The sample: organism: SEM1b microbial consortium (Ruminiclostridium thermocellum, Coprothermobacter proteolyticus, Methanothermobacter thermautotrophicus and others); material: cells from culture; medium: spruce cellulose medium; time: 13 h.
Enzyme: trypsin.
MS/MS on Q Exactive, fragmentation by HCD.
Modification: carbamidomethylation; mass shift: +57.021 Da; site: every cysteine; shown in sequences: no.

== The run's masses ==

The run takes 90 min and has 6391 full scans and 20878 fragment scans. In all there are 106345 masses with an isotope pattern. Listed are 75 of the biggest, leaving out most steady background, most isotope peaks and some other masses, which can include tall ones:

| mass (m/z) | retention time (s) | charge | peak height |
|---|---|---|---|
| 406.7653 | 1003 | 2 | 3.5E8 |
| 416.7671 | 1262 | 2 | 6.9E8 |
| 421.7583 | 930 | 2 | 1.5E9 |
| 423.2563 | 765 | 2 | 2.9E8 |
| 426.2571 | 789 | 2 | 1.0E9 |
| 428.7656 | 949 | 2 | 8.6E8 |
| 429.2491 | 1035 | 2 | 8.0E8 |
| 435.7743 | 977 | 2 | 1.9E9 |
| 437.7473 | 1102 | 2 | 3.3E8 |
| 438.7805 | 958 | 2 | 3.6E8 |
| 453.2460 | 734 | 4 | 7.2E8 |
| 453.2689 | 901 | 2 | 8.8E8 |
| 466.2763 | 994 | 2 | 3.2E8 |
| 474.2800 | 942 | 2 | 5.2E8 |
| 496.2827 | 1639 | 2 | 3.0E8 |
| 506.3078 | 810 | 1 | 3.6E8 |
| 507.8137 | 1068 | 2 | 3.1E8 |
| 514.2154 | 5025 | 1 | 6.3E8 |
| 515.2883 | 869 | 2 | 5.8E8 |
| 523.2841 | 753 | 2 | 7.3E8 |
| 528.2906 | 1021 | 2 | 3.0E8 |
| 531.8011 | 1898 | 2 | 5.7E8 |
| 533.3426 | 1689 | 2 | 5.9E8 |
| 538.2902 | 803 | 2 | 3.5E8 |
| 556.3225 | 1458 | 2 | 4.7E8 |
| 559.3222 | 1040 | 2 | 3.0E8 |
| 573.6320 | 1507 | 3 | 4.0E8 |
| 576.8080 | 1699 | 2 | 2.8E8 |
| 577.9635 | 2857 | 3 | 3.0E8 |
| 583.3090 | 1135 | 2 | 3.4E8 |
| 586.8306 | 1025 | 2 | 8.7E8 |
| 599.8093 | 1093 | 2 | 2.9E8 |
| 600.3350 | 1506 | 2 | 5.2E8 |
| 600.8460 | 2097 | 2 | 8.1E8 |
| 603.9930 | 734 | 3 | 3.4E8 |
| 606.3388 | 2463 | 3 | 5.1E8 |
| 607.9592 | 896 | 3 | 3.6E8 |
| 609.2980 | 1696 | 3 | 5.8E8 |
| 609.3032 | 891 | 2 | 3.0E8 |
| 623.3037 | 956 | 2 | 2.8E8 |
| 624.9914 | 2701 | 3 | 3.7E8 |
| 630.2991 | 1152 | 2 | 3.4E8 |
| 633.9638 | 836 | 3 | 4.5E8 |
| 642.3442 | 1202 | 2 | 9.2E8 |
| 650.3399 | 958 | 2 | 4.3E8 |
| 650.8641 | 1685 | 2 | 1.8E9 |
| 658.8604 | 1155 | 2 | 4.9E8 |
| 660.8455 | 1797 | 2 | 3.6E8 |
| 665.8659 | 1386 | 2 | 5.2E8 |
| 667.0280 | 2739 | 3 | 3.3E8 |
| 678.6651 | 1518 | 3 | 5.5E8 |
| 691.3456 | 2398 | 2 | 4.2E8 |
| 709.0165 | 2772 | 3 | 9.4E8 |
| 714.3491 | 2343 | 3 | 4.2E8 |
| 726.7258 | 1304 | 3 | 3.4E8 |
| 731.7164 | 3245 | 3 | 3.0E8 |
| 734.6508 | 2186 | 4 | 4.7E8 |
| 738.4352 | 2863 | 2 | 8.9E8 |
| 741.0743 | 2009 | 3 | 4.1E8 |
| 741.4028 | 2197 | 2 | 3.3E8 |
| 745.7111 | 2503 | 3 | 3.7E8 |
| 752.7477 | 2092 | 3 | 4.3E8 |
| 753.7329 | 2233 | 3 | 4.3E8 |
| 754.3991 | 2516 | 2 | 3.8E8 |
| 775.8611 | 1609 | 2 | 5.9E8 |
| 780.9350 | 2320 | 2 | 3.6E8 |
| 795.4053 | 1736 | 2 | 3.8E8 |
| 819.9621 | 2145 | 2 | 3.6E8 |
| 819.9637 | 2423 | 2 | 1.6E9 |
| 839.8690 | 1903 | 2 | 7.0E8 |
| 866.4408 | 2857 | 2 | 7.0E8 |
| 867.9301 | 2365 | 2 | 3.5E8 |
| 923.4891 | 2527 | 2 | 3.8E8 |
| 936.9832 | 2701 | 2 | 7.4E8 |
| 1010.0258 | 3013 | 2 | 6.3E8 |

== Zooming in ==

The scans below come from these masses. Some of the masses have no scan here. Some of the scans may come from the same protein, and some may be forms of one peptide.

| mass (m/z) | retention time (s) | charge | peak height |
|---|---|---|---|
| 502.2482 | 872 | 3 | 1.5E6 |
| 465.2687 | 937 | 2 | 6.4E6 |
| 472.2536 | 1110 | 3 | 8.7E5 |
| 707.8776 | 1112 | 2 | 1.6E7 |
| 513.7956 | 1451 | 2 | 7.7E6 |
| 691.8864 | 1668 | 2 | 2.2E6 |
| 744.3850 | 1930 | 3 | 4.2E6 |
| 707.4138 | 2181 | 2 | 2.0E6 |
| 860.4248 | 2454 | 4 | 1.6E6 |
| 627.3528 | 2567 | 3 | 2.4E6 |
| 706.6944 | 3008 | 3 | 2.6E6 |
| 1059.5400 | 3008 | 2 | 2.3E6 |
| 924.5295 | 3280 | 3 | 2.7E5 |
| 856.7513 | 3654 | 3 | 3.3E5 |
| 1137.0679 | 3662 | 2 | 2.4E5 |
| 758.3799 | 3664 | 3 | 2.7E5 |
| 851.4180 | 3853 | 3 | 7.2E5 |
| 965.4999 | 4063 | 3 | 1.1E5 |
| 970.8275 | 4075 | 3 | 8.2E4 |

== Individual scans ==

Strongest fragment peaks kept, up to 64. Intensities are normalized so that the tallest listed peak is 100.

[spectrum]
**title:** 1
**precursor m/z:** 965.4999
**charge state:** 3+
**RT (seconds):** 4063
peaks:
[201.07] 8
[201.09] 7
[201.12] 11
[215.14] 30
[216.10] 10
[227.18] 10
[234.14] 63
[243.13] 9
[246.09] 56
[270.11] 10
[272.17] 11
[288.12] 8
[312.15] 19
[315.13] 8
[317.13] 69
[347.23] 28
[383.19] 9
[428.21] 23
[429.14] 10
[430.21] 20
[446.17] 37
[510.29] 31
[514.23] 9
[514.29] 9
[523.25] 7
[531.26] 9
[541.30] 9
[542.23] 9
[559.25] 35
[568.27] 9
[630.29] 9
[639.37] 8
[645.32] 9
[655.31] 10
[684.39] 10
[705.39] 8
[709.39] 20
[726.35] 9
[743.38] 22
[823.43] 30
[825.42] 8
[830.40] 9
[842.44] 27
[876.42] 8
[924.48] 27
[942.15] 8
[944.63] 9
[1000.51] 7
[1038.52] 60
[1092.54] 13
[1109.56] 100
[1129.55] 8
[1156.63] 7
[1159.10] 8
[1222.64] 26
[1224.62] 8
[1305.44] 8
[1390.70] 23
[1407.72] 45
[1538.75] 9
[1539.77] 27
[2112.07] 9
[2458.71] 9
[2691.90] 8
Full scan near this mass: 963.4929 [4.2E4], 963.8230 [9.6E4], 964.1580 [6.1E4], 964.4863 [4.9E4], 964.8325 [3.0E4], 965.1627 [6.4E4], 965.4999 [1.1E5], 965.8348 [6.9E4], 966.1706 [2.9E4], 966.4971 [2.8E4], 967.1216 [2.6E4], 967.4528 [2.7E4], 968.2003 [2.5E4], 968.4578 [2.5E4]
Candidates:
1. MNAEILAVGTELLMGQIANTNAQYISK at M+1: 98%
Protein: Putative competence-damage inducible protein (cinA, A3DEA5, Acetivibrio thermocellus)
Identified fragments: 234.14: y2; 347.23: y3; 510.29: y4; 709.39: y6; 823.43: y7; 924.48: y8; 1038.52: y9; 1109.56: y10; 1222.64: y11; 1407.72: y13; 1538.75: y14; 246.09: b2; 317.13: b3; 446.17: b4; 559.25: b5; 743.38: b7; 842.44: b8; 1000.51: b10; 1129.55: b11; 1092.54: y10-NH3; 1390.70: y13-NH3; 429.14: b4-NH3; 542.23: b5-NH3; 655.31: b6-NH3; 726.35: b7-NH3; 825.42: b8-NH3; 1224.62: b12-H2O; 531.26: a5; 201.09: internal AE; 201.12: internal IS; 215.14: internal EI-CO; 216.10: internal NT; 227.18: internal IL; 243.13: internal EI; 270.11: internal GTE-H2O; 288.12: internal GTE; 315.13: internal NAE; 428.21: internal NAEI; 430.21: internal LMGQ; 1539.77: y14 13C

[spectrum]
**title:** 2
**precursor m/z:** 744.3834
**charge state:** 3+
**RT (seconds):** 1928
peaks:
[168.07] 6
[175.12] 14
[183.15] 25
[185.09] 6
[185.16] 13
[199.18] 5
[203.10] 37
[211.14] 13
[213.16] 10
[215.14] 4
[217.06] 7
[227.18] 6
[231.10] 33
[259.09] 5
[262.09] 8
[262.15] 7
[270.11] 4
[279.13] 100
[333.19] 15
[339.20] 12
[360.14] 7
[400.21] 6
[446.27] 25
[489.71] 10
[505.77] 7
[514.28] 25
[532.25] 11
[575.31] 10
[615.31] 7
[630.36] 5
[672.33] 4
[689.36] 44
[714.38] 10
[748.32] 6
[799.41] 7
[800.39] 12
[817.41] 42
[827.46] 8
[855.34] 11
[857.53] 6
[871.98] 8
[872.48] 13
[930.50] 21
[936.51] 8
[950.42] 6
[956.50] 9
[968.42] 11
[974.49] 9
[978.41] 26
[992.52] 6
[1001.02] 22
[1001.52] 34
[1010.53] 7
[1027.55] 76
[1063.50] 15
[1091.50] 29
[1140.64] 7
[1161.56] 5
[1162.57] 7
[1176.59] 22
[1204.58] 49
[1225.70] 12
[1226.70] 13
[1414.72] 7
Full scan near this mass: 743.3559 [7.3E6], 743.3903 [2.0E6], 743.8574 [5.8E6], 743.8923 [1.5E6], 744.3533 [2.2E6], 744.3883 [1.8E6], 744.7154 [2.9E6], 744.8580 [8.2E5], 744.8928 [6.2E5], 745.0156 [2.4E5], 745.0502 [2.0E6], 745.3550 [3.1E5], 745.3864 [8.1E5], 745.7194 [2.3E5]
Candidates:
1. TEEEGFREILPLQNEIASR: 99%
Protein: Putative competence-damage inducible protein (cinA, A3DEA5, Acetivibrio thermocellus)
Identified fragments: 175.12: y1; 262.15: y2; 333.19: y3; 446.27: y4; 575.31: y5; 689.36: y6; 817.41: y7; 930.50: y8; 1027.55: y9; 514.28: y9 2+; 1140.64: y10; 871.98: y15 2+; 936.51: y16 2+; 1001.02: y17 2+; 231.10: b2; 360.14: b3; 978.41: b8; 489.71: b8 2+; 1091.50: b9; 1204.58: b10; 1414.72: b12; 672.33: y6-NH3; 799.41: y7-H2O; 800.39: y7-NH3; 400.21: y7-H2O 2+; 1010.53: y9-NH3; 505.77: y9-NH3 2+; 203.10: a2; 950.42: a8; 1063.50: a9; 1176.59: a10; 183.15: internal LP-CO; 199.18: internal IL-CO; 211.14: internal LP; 227.18: internal IL; 259.09: internal EE; 339.20: internal PLQ; 872.48: y15 2+ 13C; 1001.52: y17 2+ 13C

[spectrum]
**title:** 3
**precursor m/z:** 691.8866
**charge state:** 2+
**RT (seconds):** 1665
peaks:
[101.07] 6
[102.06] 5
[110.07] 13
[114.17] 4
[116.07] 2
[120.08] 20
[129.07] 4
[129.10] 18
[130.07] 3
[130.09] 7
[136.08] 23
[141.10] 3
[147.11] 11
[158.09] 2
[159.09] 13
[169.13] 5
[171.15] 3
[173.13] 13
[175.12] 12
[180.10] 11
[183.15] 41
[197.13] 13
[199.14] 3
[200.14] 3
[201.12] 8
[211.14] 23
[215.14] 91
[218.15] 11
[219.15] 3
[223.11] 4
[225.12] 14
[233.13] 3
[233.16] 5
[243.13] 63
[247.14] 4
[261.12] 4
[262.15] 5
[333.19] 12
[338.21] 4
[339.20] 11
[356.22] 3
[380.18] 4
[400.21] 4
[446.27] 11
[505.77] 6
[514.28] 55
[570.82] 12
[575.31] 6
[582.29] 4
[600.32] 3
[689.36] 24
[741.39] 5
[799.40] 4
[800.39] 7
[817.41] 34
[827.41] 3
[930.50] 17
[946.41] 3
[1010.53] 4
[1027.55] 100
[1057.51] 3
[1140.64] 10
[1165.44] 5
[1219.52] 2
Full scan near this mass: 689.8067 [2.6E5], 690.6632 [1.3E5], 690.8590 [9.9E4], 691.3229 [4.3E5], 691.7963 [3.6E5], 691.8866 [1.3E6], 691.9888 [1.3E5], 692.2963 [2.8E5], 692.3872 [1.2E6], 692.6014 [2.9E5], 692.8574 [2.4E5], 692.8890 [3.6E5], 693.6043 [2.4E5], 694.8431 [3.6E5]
Relative to scan 2, this peptide measures about 848.37 Da lighter. Recurring here: scan 2's y4, y5, y6, y7, y8, y9, y9 2+ and y10. Shifted by that mass: that scan's b9 to 243.13 (b2 here), b10 to 356.22 (b3 here).
Candidates:
1. EILPLQNEIASR: 99%
Protein: Putative competence-damage inducible protein (cinA, A3DEA5, Acetivibrio thermocellus)
Identified fragments: 175.12: y1; 262.15: y2; 333.19: y3; 446.27: y4; 575.31: y5; 689.36: y6; 817.41: y7; 930.50: y8; 1027.55: y9; 514.28: y9 2+; 1140.64: y10; 570.82: y10 2+; 243.13: b2; 356.22: b3; 158.09: y1-NH3; 799.40: y7-H2O; 800.39: y7-NH3; 400.21: y7-H2O 2+; 1010.53: y9-NH3; 505.77: y9-NH3 2+; 225.12: b2-H2O; 338.21: b3-H2O; 102.06: a1; 215.14: a2; 183.15: internal LP-CO; 211.14: internal LP; 339.20: internal PLQ; 582.29: internal PLQNE; 101.07: immonium Q

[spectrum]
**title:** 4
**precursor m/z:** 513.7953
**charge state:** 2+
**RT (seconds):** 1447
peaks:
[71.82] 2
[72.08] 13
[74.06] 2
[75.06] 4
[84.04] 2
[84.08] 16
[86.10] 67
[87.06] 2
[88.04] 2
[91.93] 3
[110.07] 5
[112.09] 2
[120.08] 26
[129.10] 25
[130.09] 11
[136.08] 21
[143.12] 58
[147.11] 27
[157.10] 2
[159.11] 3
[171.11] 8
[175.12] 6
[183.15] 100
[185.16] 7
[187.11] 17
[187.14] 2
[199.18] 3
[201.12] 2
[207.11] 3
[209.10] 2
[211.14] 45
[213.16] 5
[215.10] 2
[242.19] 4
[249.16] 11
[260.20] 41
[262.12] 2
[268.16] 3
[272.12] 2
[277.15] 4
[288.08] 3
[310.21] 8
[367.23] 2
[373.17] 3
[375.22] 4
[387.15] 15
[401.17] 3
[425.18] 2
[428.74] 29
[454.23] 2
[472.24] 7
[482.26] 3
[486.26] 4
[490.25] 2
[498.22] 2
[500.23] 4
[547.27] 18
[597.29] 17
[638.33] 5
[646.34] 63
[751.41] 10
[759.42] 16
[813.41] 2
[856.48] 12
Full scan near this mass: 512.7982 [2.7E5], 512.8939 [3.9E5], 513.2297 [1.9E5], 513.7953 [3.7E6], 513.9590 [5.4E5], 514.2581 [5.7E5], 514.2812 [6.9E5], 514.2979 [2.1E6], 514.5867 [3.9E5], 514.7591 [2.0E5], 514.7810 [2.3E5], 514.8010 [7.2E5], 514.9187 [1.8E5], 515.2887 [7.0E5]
Candidates:
1. GIPIVGDDIK: 99%
Protein: Inositol-3-phosphate synthase (DNK57_05655, A0A842YPJ7, Methanothermobacter thermautotrophicus)
Identified fragments: 147.11: y1; 260.20: y2; 375.22: y3; 490.25: y4; 547.27: y5; 646.34: y6; 759.42: y7; 856.48: y8; 428.74: y8 2+; 171.11: b2; 268.16: b3; 129.10: y1-H2O; 130.09: y1-NH3; 242.19: y2-H2O; 472.24: y4-H2O; 143.12: a2; 157.10: internal VG; 183.15: internal IP-CO; 185.16: internal IV-CO; 211.14: internal IP; 213.16: internal IV; 272.12: internal VGD; 288.08: internal GDD; 310.21: internal PIV; 367.23: internal PIVG; 387.15: internal VGDD; 401.17: internal GDDI; 482.26: internal PIVGD; 597.29: internal PIVGDD; 72.08: immonium V; 84.08: immonium K-NH3; 86.10: immonium L/I; 88.04: immonium D

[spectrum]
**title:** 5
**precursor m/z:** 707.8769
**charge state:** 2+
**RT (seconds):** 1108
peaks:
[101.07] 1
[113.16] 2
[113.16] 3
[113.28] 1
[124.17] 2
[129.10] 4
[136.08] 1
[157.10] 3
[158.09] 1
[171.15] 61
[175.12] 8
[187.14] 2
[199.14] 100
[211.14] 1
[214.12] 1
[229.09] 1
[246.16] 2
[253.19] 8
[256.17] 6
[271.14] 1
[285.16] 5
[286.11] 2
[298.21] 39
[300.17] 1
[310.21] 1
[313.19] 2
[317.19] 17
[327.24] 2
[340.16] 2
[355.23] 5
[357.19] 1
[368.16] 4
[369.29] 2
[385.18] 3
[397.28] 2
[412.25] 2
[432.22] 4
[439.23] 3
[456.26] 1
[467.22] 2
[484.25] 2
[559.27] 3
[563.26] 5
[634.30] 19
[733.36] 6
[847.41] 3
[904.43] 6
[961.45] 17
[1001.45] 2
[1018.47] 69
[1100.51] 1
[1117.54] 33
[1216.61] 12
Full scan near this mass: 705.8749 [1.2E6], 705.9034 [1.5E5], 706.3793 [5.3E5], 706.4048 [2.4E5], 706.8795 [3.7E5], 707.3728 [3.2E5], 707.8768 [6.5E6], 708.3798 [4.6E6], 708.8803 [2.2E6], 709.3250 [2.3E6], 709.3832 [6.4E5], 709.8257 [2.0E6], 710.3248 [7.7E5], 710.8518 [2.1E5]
Candidates:
1. VVVVGGGNVAMDAAR: 99%
Protein: NADH:ubiquinone oxidoreductase, NADH-binding (51 kD) subunit (Anamo_0025, I4BTU2, Acetomicrobium mobile)
Identified fragments: 175.12: y1; 246.16: y2; 317.19: y3; 432.22: y4; 563.26: y5; 634.30: y6; 733.36: y7; 847.41: y8; 904.43: y9; 961.45: y10; 1018.47: y11; 1117.54: y12; 559.27: y12 2+; 1216.61: y13; 199.14: b2; 298.21: b3; 397.28: b4; 158.09: y1-NH3; 300.17: y3-NH3; 1001.45: y11-NH3; 1100.51: y12-NH3; 171.15: a2; 369.29: a4; 129.10: internal VG-CO; 157.10: internal VG; 214.12: internal NV; 229.09: internal GGN; 256.17: internal VVG; 271.14: internal GNV; 285.16: internal NVA; 286.11: internal GGGN; 313.19: internal VVGG; 355.23: internal VVVG

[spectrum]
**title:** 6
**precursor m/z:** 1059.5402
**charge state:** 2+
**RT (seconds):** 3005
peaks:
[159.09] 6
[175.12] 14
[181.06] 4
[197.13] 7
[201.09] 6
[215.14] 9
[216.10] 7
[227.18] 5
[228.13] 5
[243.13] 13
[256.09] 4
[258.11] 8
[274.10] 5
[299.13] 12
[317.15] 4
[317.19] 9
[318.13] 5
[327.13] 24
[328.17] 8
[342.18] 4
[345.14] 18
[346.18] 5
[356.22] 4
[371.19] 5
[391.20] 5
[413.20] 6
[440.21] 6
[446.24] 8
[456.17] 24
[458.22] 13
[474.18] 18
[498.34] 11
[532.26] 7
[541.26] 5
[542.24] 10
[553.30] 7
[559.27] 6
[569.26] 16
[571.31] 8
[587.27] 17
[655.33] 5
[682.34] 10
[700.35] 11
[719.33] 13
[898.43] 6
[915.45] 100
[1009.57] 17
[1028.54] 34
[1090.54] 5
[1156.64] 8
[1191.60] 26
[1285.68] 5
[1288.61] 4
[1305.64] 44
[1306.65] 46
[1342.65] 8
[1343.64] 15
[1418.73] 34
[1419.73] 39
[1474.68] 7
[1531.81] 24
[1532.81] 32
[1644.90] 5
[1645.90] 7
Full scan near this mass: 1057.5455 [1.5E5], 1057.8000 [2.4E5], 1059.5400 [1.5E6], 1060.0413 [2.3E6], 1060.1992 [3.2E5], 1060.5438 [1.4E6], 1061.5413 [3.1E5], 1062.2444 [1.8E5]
Candidates:
1. ESGAEILLNYLPVGSEEAAR: 99%
Protein: Inositol-3-phosphate synthase (DNK57_05655, A0A842YPJ7, Methanothermobacter thermautotrophicus)
Identified fragments: 175.12: y1; 317.19: y3; 446.24: y4; 719.33: y7; 915.45: y9; 1028.54: y10; 1191.60: y11; 1305.64: y12; 1418.73: y13; 1531.81: y14; 1644.90: y15; 274.10: b3; 345.14: b4; 474.18: b5; 587.27: b6; 700.35: b7; 1090.54: b10; 898.43: y9-NH3; 1288.61: y12-NH3; 256.09: b3-H2O; 327.13: b4-H2O; 456.17: b5-H2O; 569.26: b6-H2O; 682.34: b7-H2O; 317.15: a4; 559.27: a6; 197.13: internal PV; 201.09: internal AE; 215.14: internal EI-CO; 216.10: internal SGA; 227.18: internal IL; 228.13: internal LN; 243.13: internal EI; 258.11: internal GAE; 356.22: internal EIL; 371.19: internal GAEI; 391.20: internal LNY; 1306.65: y12 13C; 1419.73: y13 13C; 1532.81: y14 13C; 1645.90: y15 13C

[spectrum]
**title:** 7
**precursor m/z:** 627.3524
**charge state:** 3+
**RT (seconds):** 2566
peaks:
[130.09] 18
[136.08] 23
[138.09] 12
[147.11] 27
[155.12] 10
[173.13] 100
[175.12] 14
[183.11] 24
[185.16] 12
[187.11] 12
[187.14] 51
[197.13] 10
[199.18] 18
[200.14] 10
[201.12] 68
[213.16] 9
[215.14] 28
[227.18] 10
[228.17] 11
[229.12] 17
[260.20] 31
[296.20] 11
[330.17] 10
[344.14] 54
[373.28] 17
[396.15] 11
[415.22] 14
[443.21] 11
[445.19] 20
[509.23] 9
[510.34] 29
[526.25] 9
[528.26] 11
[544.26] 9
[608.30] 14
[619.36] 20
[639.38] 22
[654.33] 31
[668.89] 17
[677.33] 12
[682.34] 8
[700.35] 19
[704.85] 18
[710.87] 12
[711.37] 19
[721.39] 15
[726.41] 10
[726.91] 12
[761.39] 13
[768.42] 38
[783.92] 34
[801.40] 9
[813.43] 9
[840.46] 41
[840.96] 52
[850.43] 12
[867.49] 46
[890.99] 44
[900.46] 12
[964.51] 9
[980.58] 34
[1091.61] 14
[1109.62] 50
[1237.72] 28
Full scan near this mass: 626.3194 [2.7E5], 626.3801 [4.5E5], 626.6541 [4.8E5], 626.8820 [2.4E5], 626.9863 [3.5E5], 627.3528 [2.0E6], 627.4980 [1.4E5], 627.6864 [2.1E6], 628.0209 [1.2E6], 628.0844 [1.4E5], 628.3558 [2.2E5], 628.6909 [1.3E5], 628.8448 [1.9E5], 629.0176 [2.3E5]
Candidates: not identified

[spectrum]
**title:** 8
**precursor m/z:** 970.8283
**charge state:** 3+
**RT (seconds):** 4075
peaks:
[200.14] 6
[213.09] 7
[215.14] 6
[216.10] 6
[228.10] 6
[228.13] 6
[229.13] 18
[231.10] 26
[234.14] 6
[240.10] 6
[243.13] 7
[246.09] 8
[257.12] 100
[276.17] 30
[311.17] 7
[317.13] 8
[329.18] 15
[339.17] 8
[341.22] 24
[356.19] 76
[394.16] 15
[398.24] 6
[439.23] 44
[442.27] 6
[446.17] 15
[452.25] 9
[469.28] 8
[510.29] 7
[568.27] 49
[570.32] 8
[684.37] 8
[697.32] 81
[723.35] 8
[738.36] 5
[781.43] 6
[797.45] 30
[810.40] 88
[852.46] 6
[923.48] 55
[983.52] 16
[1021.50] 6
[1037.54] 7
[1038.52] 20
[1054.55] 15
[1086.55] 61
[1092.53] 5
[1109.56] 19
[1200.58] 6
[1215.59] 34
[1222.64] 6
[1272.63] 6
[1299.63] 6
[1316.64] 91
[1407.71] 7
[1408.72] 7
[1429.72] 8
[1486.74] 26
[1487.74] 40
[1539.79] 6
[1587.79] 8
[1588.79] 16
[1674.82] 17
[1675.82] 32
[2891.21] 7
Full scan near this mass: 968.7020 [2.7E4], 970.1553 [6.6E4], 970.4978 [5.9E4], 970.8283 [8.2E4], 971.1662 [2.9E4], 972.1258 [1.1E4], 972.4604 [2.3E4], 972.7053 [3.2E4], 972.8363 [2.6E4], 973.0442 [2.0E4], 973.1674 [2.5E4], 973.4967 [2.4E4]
Candidates:
1. MNAEILAVGTELLM[+15.9949]GQIANTNAQYISK at M+1: 85%
Protein: Putative competence-damage inducible protein (cinA, A3DEA5, Acetivibrio thermocellus)
Identified fragments: 234.14: y2; 510.29: y4; 1038.52: y9; 1109.56: y10; 1222.64: y11; 1407.71: y13; 246.09: b2; 317.13: b3; 446.17: b4; 1021.50: y9-NH3; 1092.53: y10-NH3; 1408.72: y13 13C

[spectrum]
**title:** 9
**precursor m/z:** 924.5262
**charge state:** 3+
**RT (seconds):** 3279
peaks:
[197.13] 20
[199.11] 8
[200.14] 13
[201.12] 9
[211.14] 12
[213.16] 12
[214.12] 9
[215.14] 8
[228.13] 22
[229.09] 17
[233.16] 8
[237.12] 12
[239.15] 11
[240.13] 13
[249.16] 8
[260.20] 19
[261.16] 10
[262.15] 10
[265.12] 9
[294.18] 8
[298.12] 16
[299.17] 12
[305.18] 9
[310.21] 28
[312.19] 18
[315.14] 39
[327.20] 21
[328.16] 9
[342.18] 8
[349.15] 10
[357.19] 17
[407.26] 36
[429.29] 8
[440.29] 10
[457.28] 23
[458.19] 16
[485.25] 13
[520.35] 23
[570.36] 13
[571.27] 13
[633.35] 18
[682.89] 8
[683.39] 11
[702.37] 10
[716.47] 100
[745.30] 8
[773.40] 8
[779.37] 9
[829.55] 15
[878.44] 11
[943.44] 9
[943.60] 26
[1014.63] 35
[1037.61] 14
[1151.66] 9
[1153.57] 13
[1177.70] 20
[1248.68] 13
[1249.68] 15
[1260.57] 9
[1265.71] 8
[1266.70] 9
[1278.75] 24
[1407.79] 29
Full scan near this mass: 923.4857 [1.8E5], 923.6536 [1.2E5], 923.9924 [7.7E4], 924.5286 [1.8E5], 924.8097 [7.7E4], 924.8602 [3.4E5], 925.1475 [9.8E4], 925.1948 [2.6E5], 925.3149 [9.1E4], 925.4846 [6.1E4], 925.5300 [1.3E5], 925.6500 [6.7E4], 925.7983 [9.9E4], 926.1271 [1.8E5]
Candidates:
1. GLWQKPTLLNNVETYANIPVIFLK: 99%
Protein: NADH-quinone oxidoreductase subunit F 2 (nuoF2, L7VN90, Thermoclostridium stercorarium)
Identified fragments: 260.20: y2; 407.26: y3; 520.35: y4; 310.21: y5 2+; 716.47: y6; 829.55: y7; 943.60: y8; 1014.63: y9; 1177.70: y10; 1278.75: y11; 1407.79: y12; 357.19: b3; 485.25: b4; 1037.61: b9; 1151.66: b10; 1265.71: b11; 633.35: b11 2+; 682.89: b12 2+; 1248.68: b11-NH3; 197.13: internal PV; 199.11: internal PT; 200.14: internal LN-CO; 211.14: internal IP; 213.16: internal VI; 214.12: internal NV; 215.14: internal TL; 228.13: internal LN; 229.09: internal NN; 233.16: internal IF-CO; 237.12: internal TY-CO; 261.16: internal IF; 265.12: internal TY; 294.18: internal PTL-H2O; 299.17: internal ANI; 312.19: internal PTL; 315.14: internal WQ; 327.20: internal KPT; 328.16: internal NNV; 342.18: internal LNN; 349.15: internal YAN; 440.29: internal KPTL; 457.28: internal PVIF; 570.36: internal PVIFL; 683.39: b12 2+ 13C; 1249.68: b11-NH3 13C; 1266.70: b11 13C

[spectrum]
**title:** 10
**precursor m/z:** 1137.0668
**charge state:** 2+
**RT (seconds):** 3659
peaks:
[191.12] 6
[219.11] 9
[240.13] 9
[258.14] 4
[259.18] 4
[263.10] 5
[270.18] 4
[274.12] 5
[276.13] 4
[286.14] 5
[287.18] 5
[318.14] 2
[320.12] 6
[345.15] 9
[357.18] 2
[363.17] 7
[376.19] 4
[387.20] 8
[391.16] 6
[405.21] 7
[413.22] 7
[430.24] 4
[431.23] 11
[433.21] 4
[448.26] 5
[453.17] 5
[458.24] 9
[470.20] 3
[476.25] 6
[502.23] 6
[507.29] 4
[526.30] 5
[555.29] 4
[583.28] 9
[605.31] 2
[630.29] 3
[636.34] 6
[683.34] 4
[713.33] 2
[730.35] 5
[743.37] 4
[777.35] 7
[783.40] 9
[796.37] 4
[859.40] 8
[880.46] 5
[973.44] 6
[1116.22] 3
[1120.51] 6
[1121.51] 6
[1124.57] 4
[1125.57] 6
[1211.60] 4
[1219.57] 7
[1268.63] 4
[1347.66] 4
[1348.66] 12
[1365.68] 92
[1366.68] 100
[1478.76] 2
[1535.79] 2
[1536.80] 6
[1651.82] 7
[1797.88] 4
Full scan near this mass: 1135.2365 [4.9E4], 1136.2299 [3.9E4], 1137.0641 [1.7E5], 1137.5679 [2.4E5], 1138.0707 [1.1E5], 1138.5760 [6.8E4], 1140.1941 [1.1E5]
Candidates:
1. AFGSLFDGIPGSGGNLFENFVK: 99%
Protein: Radical SAM domain protein (Cthe_3076, A3DJZ3, Acetivibrio thermocellus)
Identified fragments: 507.29: y4; 636.34: y5; 783.40: y6; 1124.57: y10; 1211.60: y11; 1268.63: y12; 1365.68: y13; 683.34: y13 2+; 1478.76: y14; 1535.79: y15; 1797.88: y17; 219.11: b2; 276.13: b3; 363.17: b4; 476.25: b5; 1347.66: y13-H2O; 1348.66: y13-NH3; 345.15: b4-H2O; 458.24: b5-H2O; 605.31: b6-H2O; 777.35: b8-H2O; 191.12: a2; 448.26: a5; 240.13: internal GSL-H2O; 258.14: internal GSL; 263.10: internal FD; 286.14: internal DGI; 320.12: internal FDG; 376.19: internal LFD; 391.16: internal FEN; 405.21: internal FGSL; 433.21: internal LFDG; 470.20: internal PGSGGN; 1366.68: y13 13C

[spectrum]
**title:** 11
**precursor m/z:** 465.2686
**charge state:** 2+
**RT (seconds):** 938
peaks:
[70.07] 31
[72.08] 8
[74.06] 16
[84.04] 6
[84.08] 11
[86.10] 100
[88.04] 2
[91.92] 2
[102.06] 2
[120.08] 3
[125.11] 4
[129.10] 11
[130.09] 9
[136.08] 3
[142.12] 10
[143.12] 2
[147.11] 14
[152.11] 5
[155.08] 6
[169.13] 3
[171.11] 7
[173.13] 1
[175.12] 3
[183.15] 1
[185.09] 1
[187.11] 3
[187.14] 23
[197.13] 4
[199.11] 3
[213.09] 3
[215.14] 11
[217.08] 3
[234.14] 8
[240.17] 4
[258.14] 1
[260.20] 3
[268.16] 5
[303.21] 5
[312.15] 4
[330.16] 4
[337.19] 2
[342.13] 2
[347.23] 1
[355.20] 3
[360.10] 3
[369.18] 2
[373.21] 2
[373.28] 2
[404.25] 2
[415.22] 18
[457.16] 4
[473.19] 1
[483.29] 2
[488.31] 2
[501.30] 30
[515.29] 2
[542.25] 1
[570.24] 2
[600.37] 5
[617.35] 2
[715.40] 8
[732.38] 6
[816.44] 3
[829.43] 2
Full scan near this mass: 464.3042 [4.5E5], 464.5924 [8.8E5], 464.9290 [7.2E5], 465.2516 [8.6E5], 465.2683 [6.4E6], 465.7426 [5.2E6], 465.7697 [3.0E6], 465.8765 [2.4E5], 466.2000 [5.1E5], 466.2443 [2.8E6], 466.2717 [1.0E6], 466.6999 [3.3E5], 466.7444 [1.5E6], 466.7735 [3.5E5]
Candidates:
1. LTDVPGISK: 99%
Protein: Putative competence-damage inducible protein (cinA, A3DEA5, Acetivibrio thermocellus)
Identified fragments: 147.11: y1; 234.14: y2; 347.23: y3; 404.25: y4; 501.30: y5; 600.37: y6; 715.40: y7; 816.44: y8; 215.14: b2; 330.16: b3; 129.10: y1-H2O; 130.09: y1-NH3; 483.29: y5-H2O; 197.13: b2-H2O; 312.15: b3-H2O; 187.14: a2; 143.12: internal GI-CO; 155.08: internal PG; 171.11: internal GI; 217.08: internal TD; 258.14: internal GIS; 268.16: internal PGI; 355.20: internal PGIS; 369.18: internal DVPG; 70.07: immonium P; 72.08: immonium V; 74.06: immonium T; 84.08: immonium K-NH3; 86.10: immonium L/I; 88.04: immonium D

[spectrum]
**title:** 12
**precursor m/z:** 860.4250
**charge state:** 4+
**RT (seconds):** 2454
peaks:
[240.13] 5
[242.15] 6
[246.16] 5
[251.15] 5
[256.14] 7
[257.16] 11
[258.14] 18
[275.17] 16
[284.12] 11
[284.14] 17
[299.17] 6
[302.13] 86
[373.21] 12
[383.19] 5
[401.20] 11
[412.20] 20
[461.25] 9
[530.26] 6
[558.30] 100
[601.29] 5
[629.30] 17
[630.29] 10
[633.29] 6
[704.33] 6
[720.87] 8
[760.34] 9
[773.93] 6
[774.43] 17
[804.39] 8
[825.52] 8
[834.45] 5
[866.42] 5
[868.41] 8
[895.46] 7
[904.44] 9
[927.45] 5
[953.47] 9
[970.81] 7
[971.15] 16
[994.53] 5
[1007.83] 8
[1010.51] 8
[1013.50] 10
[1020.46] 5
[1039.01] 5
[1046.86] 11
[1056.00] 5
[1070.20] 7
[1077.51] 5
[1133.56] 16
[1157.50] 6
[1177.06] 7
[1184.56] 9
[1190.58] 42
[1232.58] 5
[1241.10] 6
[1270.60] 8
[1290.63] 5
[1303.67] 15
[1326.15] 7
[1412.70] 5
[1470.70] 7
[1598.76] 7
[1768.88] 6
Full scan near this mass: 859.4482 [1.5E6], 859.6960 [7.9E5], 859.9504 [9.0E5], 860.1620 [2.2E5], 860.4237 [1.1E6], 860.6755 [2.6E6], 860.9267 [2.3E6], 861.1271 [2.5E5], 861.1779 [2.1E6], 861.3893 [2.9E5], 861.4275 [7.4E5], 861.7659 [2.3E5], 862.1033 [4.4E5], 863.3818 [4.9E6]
Candidates:
1. TEAVQSILGEDRLDDENIHIGPSDYIPWQK: 99%
Protein: Inositol-3-phosphate synthase (DNK57_05655, A0A842YPJ7, Methanothermobacter thermautotrophicus)
Identified fragments: 275.17: y2; 461.25: y3; 558.30: y4; 834.45: y6; 1133.56: y9; 1190.58: y10; 1303.67: y11; 720.87: y12 2+; 804.39: y20 3+; 1270.60: y21 2+; 866.42: y22 3+; 970.81: y25 3+; 1013.50: y26 3+; 1070.20: y28 3+; 302.13: b3; 401.20: b4; 257.16: y2-H2O; 258.14: y2-NH3; 284.12: b3-H2O; 383.19: b4-H2O; 1010.51: b10-H2O; 373.21: a4; 251.15: internal IH; 256.14: internal PW-CO; 284.14: internal PW; 299.17: internal AVQ; 412.20: internal PWQ; 971.15: y25 3+ 13C

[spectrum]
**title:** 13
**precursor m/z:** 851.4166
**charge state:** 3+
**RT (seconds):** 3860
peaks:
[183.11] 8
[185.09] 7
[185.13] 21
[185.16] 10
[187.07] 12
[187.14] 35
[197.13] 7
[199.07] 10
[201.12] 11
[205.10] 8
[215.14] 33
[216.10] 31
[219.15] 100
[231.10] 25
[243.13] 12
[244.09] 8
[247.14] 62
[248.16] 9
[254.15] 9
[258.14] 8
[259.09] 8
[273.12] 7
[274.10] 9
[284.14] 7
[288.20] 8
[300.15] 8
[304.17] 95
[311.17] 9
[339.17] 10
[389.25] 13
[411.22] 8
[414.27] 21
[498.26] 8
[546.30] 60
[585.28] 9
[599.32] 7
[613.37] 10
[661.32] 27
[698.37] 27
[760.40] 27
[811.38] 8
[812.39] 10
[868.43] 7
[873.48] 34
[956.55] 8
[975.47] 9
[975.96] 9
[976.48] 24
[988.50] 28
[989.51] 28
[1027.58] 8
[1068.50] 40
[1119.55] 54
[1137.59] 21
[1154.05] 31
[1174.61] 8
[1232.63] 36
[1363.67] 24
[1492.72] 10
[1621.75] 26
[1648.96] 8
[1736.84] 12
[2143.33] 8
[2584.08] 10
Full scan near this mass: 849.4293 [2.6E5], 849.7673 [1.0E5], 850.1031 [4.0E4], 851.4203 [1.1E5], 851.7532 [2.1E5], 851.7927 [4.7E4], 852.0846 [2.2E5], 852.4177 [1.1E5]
Candidates:
1. VFGIGESQLEEMIMDLVDKQDR: 99%
Protein: Putative competence-damage inducible protein (cinA, A3DEA5, Acetivibrio thermocellus)
Identified fragments: 546.30: y4; 661.32: y5; 760.40: y6; 873.48: y7; 988.50: y8; 1119.55: y9; 1232.63: y10; 1363.67: y11; 1492.72: y12; 1621.75: y13; 811.38: y13 2+; 975.47: y16 2+; 1068.50: y18 2+; 247.14: b2; 304.17: b3; 273.12: y2-NH3; 219.15: a2; 187.07: internal GE; 205.10: internal FG; 215.14: internal LE-CO; 216.10: internal SQ; 231.10: internal EE-CO; 243.13: internal LE; 244.09: internal QD; 259.09: internal EE; 274.10: internal GES; 300.15: internal IGE; 989.51: y8 13C

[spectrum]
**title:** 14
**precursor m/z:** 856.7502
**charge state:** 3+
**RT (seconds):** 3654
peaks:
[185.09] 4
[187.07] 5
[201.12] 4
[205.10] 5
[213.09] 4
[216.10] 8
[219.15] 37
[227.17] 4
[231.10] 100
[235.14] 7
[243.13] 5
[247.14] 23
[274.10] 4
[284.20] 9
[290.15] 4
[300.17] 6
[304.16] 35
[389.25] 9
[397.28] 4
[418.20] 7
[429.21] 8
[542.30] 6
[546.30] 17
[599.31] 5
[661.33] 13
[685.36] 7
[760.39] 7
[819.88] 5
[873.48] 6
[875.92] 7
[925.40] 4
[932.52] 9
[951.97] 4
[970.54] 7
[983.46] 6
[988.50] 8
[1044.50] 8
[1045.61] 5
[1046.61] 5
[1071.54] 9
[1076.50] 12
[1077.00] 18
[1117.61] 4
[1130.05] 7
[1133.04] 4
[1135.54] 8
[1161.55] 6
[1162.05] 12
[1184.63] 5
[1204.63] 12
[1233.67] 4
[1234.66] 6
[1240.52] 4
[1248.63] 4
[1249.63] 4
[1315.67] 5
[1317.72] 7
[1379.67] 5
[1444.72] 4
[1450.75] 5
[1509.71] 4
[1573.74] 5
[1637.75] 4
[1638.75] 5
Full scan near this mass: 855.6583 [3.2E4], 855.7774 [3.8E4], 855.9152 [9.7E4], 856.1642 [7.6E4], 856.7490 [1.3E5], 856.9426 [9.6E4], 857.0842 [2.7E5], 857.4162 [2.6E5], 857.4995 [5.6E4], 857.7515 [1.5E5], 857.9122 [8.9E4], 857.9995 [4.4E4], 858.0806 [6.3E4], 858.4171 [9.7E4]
Compared with scan 13, this peptide measures about 16.00 Da heavier. The peaks in common include that scan's b2, b3, y4, y5, y6, y7 and y8. Moved by the same mass, divided by the ion's charge: scan 13's y9 to 1135.54, y10 to 1248.63, y11 to 1379.67, y13 to 1637.75, y16 2+ to 983.46.
Candidates:
1. VFGIGESQLEEMIM[+15.9949]DLVDKQDR: 99%
Protein: Putative competence-damage inducible protein (cinA, A3DEA5, Acetivibrio thermocellus)
Identified fragments: 290.15: y2; 418.20: y3; 546.30: y4; 661.33: y5; 760.39: y6; 873.48: y7; 988.50: y8; 1135.54: y9; 1248.63: y10; 1379.67: y11; 1637.75: y13; 875.92: y14 2+; 983.46: y16 2+; 1076.50: y18 2+; 1133.04: y19 2+; 1161.55: y20 2+; 247.14: b2; 304.16: b3; 1071.54: y9-CH4SO; 1184.63: y10-CH4SO; 1315.67: y11-CH4SO; 1044.50: y18-CH4SO 2+; 219.15: a2; 274.10: internal GES; 1077.00: y18 2+ 13C; 1162.05: y20 2+ 13C; 1249.63: y10 13C; 1638.75: y13 13C

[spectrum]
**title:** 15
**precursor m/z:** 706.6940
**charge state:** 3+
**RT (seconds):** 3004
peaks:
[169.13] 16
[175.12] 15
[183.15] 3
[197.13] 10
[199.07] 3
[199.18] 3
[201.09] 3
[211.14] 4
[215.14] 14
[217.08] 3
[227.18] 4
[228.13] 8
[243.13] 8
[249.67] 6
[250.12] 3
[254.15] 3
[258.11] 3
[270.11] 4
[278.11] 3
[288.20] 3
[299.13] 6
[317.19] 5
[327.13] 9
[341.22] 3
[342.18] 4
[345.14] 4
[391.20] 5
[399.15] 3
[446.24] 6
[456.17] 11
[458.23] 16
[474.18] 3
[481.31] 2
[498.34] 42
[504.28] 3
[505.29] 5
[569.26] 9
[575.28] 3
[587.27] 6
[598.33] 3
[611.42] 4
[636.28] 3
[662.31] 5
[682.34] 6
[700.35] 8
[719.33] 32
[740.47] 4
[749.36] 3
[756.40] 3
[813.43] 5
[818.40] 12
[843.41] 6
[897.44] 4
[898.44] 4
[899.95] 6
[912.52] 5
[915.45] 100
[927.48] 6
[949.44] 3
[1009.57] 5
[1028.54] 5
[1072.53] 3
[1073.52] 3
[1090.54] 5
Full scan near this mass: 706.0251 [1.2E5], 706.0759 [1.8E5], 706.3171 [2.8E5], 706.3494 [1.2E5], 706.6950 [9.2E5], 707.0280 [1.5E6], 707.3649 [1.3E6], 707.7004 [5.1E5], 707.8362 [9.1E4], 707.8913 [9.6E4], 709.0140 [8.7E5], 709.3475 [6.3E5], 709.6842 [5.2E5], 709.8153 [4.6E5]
The same neutral mass as scan 6, in a different charge state and at about the same time. Recurring here: that scan's b7, b10, y1, y3, y4, y7, y9 and y10.
Candidates:
1. ESGAEILLNYLPVGSEEAAR: 99%
Protein: Inositol-3-phosphate synthase (DNK57_05655, A0A842YPJ7, Methanothermobacter thermautotrophicus)
Identified fragments: 175.12: y1; 317.19: y3; 446.24: y4; 575.28: y5; 662.31: y6; 719.33: y7; 818.40: y8; 915.45: y9; 458.23: y9 2+; 1028.54: y10; 217.08: b2; 345.14: b4; 474.18: b5; 587.27: b6; 700.35: b7; 813.43: b8; 927.48: b9; 1090.54: b10; 897.44: y9-H2O; 199.07: b2-H2O; 327.13: b4-H2O; 456.17: b5-H2O; 569.26: b6-H2O; 682.34: b7-H2O; 1072.53: b10-H2O; 169.13: internal PV-CO; 183.15: internal LP-CO; 197.13: internal PV; 199.18: internal IL-CO; 201.09: internal AE; 211.14: internal LP; 215.14: internal EI-CO; 227.18: internal IL; 228.13: internal LN; 243.13: internal EI; 250.12: internal NY-CO; 254.15: internal PVG; 258.11: internal GAE; 278.11: internal NY; 341.22: internal LLN; 391.20: internal LNY; 504.28: internal LLNY; 898.44: y9-H2O 13C; 1073.52: b10-H2O 13C
Further peaks fit a co-eluting peptide: VNQIGTLTETLEAIEM[+15.9949]ANR [z=3] - 342.18: b3; 636.28: y5; 749.36: y6; 949.44: y8

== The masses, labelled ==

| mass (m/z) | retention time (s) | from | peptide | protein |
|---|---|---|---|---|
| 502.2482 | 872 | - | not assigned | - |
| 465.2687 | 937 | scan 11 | LTDVPGISK | cinA |
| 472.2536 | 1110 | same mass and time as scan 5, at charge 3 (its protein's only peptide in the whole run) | VVVVGGGNVAMDAAR | NADH:ubiquinone oxidoreductase, NADH-binding (51 kD) subunit (I4BTU2) (rests on one peptide) |
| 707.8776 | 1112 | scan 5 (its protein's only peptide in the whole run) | VVVVGGGNVAMDAAR | NADH:ubiquinone oxidoreductase, NADH-binding (51 kD) subunit (I4BTU2) (rests on one peptide) |
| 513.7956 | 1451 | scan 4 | GIPIVGDDIK | Inositol-3-phosphate synthase (A0A842YPJ7) |
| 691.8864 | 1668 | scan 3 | EILPLQNEIASR | cinA |
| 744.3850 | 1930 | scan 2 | TEEEGFREILPLQNEIASR | cinA |
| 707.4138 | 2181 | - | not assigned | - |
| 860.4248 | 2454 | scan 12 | TEAVQSILGEDRLDDENIHIGPSDYIPWQK | Inositol-3-phosphate synthase (A0A842YPJ7) |
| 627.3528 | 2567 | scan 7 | not assigned | - |
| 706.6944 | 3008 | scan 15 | ESGAEILLNYLPVGSEEAAR | Inositol-3-phosphate synthase (A0A842YPJ7) |
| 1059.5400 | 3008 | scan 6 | ESGAEILLNYLPVGSEEAAR | Inositol-3-phosphate synthase (A0A842YPJ7) |
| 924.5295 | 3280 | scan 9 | GLWQKPTLLNNVETYANIPVIFLK | nuoF2 |
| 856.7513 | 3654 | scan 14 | VFGIGESQLEEMIM[+15.9949]DLVDKQDR | cinA |
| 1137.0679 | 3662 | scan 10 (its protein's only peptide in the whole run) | AFGSLFDGIPGSGGNLFENFVK | Radical SAM domain protein (A3DJZ3) (rests on one peptide) |
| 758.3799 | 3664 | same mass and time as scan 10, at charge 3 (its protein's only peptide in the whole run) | AFGSLFDGIPGSGGNLFENFVK | Radical SAM domain protein (A3DJZ3) (rests on one peptide) |
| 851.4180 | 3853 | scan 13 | VFGIGESQLEEMIMDLVDKQDR | cinA |
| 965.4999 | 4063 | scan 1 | MNAEILAVGTELLMGQIANTNAQYISK at M+1 | cinA |
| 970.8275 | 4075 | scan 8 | MNAEILAVGTELLM[+15.9949]GQIANTNAQYISK at M+1 | cinA |

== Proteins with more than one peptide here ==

- Scans 1, 2, 3, 8, 11, 13 and 14: 5 peptides of Putative competence-damage inducible protein (cinA, A3DEA5, Acetivibrio thermocellus). These scans cover residues 1-27, 183-204, 226-244 and 287-295 of its 413 residues.
- Scans 4, 6, 12 and 15: 3 peptides of Inositol-3-phosphate synthase (DNK57_05655, A0A842YPJ7, Methanothermobacter thermautotrophicus). These scans cover residues 129-148, 183-192 and 246-275 of its 365 residues.